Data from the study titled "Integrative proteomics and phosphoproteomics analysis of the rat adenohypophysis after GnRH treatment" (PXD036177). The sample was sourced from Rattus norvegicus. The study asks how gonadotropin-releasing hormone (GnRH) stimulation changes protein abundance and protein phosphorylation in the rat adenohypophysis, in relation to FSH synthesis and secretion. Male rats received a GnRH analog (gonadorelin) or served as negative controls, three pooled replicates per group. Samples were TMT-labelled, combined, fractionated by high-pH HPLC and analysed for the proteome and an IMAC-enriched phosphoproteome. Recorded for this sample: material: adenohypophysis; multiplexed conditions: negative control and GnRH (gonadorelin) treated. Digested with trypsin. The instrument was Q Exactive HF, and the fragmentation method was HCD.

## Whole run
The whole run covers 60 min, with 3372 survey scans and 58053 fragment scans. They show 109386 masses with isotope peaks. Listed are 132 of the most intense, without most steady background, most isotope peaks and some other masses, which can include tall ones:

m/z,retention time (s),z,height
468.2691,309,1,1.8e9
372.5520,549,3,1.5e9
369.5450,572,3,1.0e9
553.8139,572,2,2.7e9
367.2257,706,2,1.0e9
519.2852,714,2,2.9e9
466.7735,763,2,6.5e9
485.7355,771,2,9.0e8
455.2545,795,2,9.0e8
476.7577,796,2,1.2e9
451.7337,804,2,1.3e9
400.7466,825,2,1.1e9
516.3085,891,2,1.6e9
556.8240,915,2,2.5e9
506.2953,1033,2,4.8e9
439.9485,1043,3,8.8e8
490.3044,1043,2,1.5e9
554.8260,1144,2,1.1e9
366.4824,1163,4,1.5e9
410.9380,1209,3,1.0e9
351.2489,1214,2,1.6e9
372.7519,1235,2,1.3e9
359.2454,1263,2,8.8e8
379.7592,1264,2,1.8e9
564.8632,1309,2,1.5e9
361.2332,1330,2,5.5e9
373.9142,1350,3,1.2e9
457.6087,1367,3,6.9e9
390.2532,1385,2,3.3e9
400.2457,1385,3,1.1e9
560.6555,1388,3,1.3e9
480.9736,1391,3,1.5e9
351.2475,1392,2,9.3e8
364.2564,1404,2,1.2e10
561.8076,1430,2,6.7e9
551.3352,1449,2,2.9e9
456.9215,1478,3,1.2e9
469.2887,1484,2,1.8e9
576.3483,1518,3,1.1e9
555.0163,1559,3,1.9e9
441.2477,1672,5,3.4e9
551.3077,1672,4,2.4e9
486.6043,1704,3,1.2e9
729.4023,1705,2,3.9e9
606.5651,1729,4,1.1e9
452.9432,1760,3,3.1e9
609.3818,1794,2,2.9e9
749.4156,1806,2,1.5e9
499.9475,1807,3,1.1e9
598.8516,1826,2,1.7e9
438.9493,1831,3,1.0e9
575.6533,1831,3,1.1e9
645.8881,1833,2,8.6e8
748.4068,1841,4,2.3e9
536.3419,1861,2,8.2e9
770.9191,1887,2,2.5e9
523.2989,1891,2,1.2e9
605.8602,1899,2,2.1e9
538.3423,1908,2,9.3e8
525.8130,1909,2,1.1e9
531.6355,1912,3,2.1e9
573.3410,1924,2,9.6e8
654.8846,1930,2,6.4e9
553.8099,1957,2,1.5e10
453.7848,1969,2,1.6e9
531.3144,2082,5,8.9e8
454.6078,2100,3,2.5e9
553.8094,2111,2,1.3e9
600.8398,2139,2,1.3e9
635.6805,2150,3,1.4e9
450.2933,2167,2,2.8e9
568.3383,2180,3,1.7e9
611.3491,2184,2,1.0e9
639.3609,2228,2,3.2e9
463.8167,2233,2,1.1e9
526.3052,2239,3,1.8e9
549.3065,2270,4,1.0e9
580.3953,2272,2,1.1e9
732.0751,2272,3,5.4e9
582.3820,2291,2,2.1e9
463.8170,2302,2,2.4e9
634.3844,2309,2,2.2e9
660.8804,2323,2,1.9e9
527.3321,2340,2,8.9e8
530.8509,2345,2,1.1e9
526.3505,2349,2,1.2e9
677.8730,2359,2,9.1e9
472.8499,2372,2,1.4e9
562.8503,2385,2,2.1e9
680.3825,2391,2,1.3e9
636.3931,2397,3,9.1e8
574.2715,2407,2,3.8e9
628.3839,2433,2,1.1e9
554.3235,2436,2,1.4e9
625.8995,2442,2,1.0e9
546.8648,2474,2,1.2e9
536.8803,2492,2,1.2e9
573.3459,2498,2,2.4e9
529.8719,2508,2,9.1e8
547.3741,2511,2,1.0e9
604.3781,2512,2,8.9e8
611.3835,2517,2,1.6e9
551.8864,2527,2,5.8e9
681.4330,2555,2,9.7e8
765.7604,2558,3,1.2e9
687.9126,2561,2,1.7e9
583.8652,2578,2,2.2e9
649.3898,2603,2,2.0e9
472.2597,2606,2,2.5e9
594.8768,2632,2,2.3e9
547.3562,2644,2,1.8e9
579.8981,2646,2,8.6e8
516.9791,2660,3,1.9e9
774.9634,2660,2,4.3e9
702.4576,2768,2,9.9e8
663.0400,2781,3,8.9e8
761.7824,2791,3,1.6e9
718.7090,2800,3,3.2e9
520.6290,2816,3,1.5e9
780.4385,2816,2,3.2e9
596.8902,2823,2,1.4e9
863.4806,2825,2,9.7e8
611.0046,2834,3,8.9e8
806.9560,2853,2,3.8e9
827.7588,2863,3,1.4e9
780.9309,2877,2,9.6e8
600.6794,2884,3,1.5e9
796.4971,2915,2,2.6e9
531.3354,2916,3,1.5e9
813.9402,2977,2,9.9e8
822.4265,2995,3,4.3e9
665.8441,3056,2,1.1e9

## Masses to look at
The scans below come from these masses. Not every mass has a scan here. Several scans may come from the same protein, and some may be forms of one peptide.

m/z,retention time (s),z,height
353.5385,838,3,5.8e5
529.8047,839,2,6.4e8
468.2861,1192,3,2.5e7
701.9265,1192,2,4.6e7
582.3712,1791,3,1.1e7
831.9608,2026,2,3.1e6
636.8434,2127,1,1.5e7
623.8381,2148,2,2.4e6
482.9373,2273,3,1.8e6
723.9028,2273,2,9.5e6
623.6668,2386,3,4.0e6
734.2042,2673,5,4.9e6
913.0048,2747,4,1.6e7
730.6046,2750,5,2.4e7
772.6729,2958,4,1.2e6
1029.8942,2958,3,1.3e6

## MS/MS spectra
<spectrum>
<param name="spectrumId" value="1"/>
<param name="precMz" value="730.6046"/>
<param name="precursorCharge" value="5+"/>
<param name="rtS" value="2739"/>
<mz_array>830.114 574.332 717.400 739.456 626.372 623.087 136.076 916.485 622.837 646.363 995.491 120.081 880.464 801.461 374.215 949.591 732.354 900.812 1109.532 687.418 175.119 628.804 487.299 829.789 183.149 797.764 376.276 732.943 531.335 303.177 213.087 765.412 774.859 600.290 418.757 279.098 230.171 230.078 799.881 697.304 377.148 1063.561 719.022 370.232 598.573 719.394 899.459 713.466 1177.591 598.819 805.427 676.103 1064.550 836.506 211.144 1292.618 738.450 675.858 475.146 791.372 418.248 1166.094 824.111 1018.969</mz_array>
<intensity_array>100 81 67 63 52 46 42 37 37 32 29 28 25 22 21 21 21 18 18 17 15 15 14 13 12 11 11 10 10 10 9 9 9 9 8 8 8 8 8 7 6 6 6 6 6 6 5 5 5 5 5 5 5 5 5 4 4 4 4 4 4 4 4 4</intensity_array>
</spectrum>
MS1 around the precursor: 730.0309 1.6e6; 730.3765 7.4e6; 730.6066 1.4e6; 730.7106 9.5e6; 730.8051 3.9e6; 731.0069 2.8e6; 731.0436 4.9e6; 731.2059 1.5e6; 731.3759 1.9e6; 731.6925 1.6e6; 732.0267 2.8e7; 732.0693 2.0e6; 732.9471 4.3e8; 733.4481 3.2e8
Identified fragments:
230.171,tag ion
376.276,y1
626.372,b4
739.456,b5
765.412,y13+++
797.764,y14+++
805.427,y9++
830.114,y15+++
836.506,b6
900.812,y17+++
949.591,b7
Potential peptides:
1) [TMT6plex]-APLDIPIPDPPPK[TMT6plex]DDEMETEQEK[TMT6plex]K[TMT6plex], strong

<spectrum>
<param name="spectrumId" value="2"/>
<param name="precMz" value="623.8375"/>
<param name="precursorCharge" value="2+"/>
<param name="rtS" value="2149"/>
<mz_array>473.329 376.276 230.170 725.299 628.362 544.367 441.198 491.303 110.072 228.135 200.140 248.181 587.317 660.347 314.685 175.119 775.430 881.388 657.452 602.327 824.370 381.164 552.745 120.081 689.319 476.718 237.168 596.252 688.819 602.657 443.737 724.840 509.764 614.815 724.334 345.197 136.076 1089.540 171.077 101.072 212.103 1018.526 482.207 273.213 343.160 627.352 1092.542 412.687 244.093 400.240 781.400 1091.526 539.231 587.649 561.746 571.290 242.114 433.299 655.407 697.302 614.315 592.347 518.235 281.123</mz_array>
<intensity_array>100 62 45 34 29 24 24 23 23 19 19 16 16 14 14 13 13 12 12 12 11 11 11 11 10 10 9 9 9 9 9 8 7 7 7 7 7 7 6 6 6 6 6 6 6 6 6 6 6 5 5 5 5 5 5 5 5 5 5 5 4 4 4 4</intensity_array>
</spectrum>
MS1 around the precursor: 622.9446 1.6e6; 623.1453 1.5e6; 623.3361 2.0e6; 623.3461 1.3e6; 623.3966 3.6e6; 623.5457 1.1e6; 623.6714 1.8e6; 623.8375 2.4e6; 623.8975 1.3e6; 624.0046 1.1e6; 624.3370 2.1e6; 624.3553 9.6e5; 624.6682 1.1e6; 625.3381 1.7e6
Identified fragments:
120.081,imm F
175.119,y1
230.170,tag ion
345.197,b1
587.317,b3
660.347,y6
Potential peptides:
1) [TMT6plex]-DLEPPSFGR, weak
2) [TMT6plex]-DLEQPPYR, very weak
Another sequence also explains some of the peaks.

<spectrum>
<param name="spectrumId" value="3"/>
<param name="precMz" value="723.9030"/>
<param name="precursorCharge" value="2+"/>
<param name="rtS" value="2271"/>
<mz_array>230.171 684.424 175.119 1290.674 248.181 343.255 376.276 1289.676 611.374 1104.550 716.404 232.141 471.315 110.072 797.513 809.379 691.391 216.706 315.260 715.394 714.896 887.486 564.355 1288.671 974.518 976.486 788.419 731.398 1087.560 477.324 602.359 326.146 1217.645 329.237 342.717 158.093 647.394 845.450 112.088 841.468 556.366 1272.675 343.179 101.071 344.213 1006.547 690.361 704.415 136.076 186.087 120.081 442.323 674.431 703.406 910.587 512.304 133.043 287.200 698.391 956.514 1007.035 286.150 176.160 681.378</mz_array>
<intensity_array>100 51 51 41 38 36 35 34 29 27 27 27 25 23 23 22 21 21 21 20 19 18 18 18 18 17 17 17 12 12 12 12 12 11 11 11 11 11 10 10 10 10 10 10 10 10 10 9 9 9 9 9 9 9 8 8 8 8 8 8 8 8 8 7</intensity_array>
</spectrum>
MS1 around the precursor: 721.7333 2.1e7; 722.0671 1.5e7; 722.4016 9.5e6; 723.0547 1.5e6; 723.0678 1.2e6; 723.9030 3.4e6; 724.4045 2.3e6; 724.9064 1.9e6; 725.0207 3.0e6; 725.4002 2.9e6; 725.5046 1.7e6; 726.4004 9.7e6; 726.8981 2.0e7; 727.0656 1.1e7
Identified fragments:
101.071,imm Q
112.088,imm R-NH3
158.093,y1-NH3
175.119,y1
230.171,tag ion
286.150,y2-NH3
315.260,a1
343.255,b1
471.315,b2
602.359,b3
698.391,y7-H2O
703.406,a4
714.896,precursor-H2O++
715.394,precursor-NH3++
716.404,y7
731.398,b4
788.419,b5
845.450,y8
887.486,b6
956.514,b7-H2O
974.518,b7
976.486,y9
1104.550,y10
1272.675,b10
Potential peptides:
1) [TMT6plex]-LQMEGVSLGQR, very strong

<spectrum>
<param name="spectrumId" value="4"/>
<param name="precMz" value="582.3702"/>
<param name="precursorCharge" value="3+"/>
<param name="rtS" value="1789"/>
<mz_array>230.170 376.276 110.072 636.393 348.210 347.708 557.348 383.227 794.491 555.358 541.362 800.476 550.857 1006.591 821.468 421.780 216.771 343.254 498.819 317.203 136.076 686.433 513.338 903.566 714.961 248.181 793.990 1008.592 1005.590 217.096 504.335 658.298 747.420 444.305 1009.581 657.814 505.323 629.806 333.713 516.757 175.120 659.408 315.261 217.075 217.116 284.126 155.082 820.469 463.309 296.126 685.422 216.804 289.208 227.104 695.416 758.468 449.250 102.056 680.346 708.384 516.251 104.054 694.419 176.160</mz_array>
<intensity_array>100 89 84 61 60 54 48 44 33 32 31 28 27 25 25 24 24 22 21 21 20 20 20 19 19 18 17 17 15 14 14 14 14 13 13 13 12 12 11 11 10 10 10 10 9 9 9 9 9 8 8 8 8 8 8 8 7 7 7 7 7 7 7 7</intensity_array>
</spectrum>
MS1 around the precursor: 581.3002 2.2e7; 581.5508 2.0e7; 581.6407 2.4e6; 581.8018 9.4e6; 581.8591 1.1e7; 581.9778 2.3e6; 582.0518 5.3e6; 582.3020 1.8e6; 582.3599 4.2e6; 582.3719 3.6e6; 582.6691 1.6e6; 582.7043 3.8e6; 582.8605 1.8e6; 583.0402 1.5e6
Identified fragments:
136.076,imm Y
230.170,tag ion
289.208,a1
317.203,b1
376.276,y1
421.780,b4++
498.819,b6++
555.358,b7++
636.393,y3
685.422,b9++
714.961,y9++
903.566,y6
Potential peptides:
1) [TMT6plex]-SPAK[TMT6plex]PGIPYK[TMT6plex], strong

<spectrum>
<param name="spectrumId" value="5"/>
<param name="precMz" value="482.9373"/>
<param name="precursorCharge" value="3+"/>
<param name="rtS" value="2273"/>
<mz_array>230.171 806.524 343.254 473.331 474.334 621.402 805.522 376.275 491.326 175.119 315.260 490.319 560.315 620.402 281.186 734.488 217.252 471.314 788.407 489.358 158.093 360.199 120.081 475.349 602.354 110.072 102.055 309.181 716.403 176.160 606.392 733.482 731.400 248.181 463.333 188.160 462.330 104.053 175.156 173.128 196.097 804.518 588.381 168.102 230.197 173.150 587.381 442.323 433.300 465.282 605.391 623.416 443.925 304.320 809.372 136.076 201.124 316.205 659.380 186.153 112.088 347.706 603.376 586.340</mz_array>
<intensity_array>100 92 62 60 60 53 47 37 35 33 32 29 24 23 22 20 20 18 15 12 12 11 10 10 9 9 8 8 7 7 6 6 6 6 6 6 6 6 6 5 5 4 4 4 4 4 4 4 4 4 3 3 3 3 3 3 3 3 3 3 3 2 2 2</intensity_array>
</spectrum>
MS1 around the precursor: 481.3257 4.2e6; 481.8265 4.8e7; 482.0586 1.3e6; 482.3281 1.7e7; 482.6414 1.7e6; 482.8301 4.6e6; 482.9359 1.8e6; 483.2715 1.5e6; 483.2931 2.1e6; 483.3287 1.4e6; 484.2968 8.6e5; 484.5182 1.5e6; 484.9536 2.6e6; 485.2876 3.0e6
Same neutral mass as scan 3, in a different charge state and at about the same time. Recurring here: that scan's b1, b2, b3, b4, y1 and y7.
Identified fragments:
102.055,imm E
104.053,imm M
112.088,imm R-NH3
158.093,y1-NH3
175.119,y1
230.171,tag ion
315.260,a1
343.254,b1
360.199,y3
471.314,b2
560.315,y5
602.354,b3
659.380,y6
716.403,y7
731.400,b4
Potential peptides:
1) [TMT6plex]-LQMEGVSLGQR, very strong

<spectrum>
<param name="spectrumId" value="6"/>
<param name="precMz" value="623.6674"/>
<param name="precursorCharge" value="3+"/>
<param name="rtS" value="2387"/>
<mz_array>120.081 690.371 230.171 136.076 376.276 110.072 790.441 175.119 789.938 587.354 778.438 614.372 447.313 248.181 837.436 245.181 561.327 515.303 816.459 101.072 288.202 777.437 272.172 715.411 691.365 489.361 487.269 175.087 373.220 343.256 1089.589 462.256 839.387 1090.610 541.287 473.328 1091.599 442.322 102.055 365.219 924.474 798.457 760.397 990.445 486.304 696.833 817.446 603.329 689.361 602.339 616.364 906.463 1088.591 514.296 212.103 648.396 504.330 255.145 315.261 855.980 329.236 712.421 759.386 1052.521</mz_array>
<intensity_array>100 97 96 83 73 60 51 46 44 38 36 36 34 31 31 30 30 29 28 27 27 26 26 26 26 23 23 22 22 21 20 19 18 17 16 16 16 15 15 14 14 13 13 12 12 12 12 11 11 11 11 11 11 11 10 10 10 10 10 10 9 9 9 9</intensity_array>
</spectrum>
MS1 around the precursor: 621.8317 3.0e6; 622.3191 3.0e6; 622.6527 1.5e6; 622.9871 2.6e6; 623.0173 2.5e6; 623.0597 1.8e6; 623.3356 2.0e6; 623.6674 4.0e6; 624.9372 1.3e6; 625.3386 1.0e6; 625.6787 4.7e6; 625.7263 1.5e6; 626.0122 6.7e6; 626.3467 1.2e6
Identified fragments:
101.072,imm Q
102.055,imm E
120.081,imm F
175.119,y1
230.171,tag ion
255.145,y2-NH3
272.172,y2
373.220,y3
462.256,b2
486.304,y4
561.327,b3
587.354,y5
690.371,b4
715.411,y6
816.459,y7
837.436,b5
906.463,b6-H2O
924.474,b6
1052.521,b7
Potential peptides:
1) [TMT6plex]-TMVEFSQTQTLTPR at M+1, very strong

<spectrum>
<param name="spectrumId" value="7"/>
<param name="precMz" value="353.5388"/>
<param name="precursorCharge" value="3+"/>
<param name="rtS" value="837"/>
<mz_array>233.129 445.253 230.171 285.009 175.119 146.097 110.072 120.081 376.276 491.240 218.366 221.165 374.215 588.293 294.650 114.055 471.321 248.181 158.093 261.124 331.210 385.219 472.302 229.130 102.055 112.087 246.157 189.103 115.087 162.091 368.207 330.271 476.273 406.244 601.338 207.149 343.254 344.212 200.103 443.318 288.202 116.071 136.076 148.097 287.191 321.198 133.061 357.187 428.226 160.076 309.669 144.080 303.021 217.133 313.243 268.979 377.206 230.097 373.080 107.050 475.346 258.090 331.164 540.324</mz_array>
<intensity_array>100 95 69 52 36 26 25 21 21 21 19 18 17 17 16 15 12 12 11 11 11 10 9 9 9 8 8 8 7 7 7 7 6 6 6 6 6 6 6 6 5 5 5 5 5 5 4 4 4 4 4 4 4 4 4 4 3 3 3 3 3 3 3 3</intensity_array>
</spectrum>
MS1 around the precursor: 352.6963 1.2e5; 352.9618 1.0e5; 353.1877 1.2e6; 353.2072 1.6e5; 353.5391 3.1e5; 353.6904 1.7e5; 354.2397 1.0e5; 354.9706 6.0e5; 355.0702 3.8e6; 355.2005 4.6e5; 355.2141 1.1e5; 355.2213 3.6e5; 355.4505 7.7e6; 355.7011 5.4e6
Identified fragments:
112.087,imm R-NH3
114.055,b1
158.093,y1-NH3
175.119,y1
230.171,tag ion
294.650,y5++
331.210,y3
443.318,a2
491.240,y4
588.293,y5
Potential peptides:
1) [Acetyl]-AK[TMT6plex]PC[Carbamidomethyl]GVR, very strong

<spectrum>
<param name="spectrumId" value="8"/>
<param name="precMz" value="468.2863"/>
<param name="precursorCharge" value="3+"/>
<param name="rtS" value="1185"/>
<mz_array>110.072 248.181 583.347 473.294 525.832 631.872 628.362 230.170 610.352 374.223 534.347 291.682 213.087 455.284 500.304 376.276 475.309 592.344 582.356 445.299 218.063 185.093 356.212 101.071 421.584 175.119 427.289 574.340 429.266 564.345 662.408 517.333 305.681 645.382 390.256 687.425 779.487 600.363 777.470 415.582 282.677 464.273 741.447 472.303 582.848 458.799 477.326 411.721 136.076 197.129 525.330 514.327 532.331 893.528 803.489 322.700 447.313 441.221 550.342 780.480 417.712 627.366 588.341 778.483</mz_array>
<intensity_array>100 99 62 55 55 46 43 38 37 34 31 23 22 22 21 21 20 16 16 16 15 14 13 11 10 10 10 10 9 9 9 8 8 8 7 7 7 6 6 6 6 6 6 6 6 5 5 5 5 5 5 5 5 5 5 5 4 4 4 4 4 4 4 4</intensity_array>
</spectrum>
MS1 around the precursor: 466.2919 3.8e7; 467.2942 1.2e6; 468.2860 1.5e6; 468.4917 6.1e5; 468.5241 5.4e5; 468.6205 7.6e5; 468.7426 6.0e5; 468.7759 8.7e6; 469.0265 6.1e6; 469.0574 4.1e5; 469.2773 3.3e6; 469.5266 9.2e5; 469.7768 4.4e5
Identified fragments:
101.071,imm Q
230.170,tag ion
322.700,y4-H2O++
376.276,y1
429.266,b3
477.326,y2
500.304,b4
534.347,y3
610.352,b5-H2O
628.362,b5
645.382,y4-NH3
662.408,y4
741.447,b6
Potential peptides:
1) [TMT6plex]-AAGAQIQGTK[TMT6plex], very strong

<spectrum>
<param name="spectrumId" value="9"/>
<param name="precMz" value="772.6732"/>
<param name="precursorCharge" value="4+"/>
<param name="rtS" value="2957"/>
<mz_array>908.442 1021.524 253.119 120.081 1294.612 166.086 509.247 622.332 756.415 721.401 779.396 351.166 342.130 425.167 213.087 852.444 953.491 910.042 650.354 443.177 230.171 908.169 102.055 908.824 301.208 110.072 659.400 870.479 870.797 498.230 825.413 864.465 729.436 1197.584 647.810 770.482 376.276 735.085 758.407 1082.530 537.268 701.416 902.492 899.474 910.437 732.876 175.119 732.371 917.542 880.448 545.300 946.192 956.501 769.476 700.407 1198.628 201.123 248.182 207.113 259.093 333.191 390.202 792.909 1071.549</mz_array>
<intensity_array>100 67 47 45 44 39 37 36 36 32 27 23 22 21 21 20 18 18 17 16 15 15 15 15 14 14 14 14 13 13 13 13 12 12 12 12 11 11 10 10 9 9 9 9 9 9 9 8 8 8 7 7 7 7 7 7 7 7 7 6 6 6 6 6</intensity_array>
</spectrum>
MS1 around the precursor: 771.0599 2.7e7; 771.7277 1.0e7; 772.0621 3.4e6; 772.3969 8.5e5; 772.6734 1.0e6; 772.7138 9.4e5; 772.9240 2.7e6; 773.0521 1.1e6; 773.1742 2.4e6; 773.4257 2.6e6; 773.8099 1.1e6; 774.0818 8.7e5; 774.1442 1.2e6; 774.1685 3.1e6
Identified fragments:
102.055,imm E
110.072,imm H
120.081,imm F
166.086,y1
230.171,tag ion
253.119,y2
301.208,b1
545.300,b3
732.371,b12++
732.876,b12++ isotope
756.415,b17+++
758.407,b5
825.413,b14++
908.169,b22+++
956.501,b7
Potential peptides:
1) [TMT6plex]-APM[Oxidation]VNPTLGAHEADFLK[TMT6plex]PSGTLISF, strong
2) [TMT6plex]-AP[Oxidation]MVNPTLGAHEADFLK[TMT6plex]PSGTLISF, very weak
Same sequence; the site is what is uncertain.

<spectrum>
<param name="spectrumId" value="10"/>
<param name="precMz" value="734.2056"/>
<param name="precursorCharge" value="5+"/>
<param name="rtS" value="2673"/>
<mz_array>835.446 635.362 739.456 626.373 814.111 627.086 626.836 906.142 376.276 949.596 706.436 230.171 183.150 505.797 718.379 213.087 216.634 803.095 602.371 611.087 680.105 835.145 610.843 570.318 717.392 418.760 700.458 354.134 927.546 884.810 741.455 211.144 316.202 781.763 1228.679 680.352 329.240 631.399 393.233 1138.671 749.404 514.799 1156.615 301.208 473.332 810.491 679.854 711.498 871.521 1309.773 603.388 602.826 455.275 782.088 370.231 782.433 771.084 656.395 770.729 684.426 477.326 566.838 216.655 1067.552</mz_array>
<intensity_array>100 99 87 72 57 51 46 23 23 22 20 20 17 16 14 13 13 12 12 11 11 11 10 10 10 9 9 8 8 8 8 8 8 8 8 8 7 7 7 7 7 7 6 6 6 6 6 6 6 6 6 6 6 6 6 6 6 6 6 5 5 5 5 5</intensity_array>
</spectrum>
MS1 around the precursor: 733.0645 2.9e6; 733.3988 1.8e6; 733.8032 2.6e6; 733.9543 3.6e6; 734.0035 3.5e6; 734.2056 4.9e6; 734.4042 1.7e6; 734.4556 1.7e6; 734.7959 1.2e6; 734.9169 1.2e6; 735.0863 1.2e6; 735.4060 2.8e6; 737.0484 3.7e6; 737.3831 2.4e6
Identified fragments:
230.171,tag ion
301.208,b1
376.276,y1
626.373,b4
739.456,b5
803.095,y14+++
835.446,y15+++
906.142,y17+++
949.596,b7
Potential peptides:
1) [TMT6plex]-APLDIPIPDPPPK[TMT6plex]DDEM[Oxidation]ETEQEK[TMT6plex]K[TMT6plex] at M+2, weak
2) [TMT6plex]-APLDIPIP[Oxidation]DPPPK[TMT6plex]DDEMETEQEK[TMT6plex]K[TMT6plex] at M+2, very weak
3) [TMT6plex]-APLDIPIPDP[Oxidation]PPK[TMT6plex]DDEMETEQEK[TMT6plex]K[TMT6plex] at M+2, very weak
4) [TMT6plex]-APLDIPIPDPP[Oxidation]PK[TMT6plex]DDEMETEQEK[TMT6plex]K[TMT6plex] at M+2, very weak
Same sequence; the site is what is uncertain.

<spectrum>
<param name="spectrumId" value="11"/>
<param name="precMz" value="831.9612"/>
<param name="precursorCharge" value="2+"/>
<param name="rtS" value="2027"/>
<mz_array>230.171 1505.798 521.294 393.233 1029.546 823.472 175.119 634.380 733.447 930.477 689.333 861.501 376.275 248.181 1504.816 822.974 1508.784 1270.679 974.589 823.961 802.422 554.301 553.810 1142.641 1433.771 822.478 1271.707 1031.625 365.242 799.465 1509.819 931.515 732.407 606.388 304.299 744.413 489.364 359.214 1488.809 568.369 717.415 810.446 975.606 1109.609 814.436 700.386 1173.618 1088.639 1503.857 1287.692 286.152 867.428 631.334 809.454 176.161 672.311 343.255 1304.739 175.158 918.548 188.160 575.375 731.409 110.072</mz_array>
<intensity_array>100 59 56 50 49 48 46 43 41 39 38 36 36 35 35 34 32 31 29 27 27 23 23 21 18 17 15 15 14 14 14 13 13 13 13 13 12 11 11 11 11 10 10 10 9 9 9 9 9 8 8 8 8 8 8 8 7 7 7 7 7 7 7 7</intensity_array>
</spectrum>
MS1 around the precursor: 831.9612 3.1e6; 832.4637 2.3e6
Identified fragments:
175.119,y1
230.171,tag ion
286.152,y2-NH3
365.242,a1
393.233,b1
521.294,b2
606.388,a3
634.380,b3
672.311,y7-NH3
689.333,y7
733.447,b4
802.422,y8
861.501,b5
930.477,y9
974.589,b6
1029.546,y10
1031.625,b7
1088.639,b8
1142.641,y11
1270.679,y12
1271.707,b10-H2O
1488.809,b12
Potential peptides:
1) [TMT6plex]-YQIVQIGGSNAQR, very strong

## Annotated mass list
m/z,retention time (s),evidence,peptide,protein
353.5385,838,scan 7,[Acetyl]-AK[TMT6plex]PC[Carbamidomethyl]GVR,Psme2
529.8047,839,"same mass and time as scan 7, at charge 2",[Acetyl]-AK[TMT6plex]PC[Carbamidomethyl]GVR,Psme2
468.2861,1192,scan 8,[TMT6plex]-AAGAQIQGTK[TMT6plex],Nnt
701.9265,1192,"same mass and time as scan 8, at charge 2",[TMT6plex]-AAGAQIQGTK[TMT6plex],Nnt
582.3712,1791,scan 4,[TMT6plex]-SPAK[TMT6plex]PGIPYK[TMT6plex],Nnt
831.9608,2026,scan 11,[TMT6plex]-YQIVQIGGSNAQR,Ttc38
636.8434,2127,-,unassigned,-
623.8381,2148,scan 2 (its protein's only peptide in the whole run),[TMT6plex]-DLEPPSFGR (uncertain),"Tsc22d4, if the peptide is right (rests on one peptide)"
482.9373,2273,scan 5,[TMT6plex]-LQMEGVSLGQR,Ttc38
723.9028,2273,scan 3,[TMT6plex]-LQMEGVSLGQR,Ttc38
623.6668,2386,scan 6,[TMT6plex]-TMVEFSQTQTLTPR at M+1,Ttc38
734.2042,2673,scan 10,[TMT6plex]-APLDIPIPDPPPK[TMT6plex]DDEM[Oxidation]ETEQEK[TMT6plex]K[TMT6plex] at M+2 (uncertain),"Psme2, if the peptide is right"
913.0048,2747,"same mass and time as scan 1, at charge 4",[TMT6plex]-APLDIPIPDPPPK[TMT6plex]DDEMETEQEK[TMT6plex]K[TMT6plex],Psme2
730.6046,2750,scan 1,[TMT6plex]-APLDIPIPDPPPK[TMT6plex]DDEMETEQEK[TMT6plex]K[TMT6plex],Psme2
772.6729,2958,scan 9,[TMT6plex]-APM[Oxidation]VNPTLGAHEADFLK[TMT6plex]PSGTLISF (site uncertain),Nnt
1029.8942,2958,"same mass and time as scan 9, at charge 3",[TMT6plex]-APM[Oxidation]VNPTLGAHEADFLK[TMT6plex]PSGTLISF (site uncertain),Nnt

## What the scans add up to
- Scans 1 and 7: 2 peptides of Proteasome activator complex subunit 2 (Psme2, Q63798). These scans cover residues 2-8 and 62-85 of its 238 residues. Scan 10 may belong here too.
- Scans 3, 5, 6 and 11: 3 peptides of Tetratricopeptide repeat protein 38 (Ttc38, D4ACL2). These scans cover residues 138-151, 345-355 and 446-458 of its 512 residues.
- Scans 4, 8 and 9: 3 peptides of proton-translocating NAD(P)(+) transhydrogenase (Nnt, A0A8I6A0P0). These scans cover residues 101-110, 163-172 and 185-209 of its 1141 residues.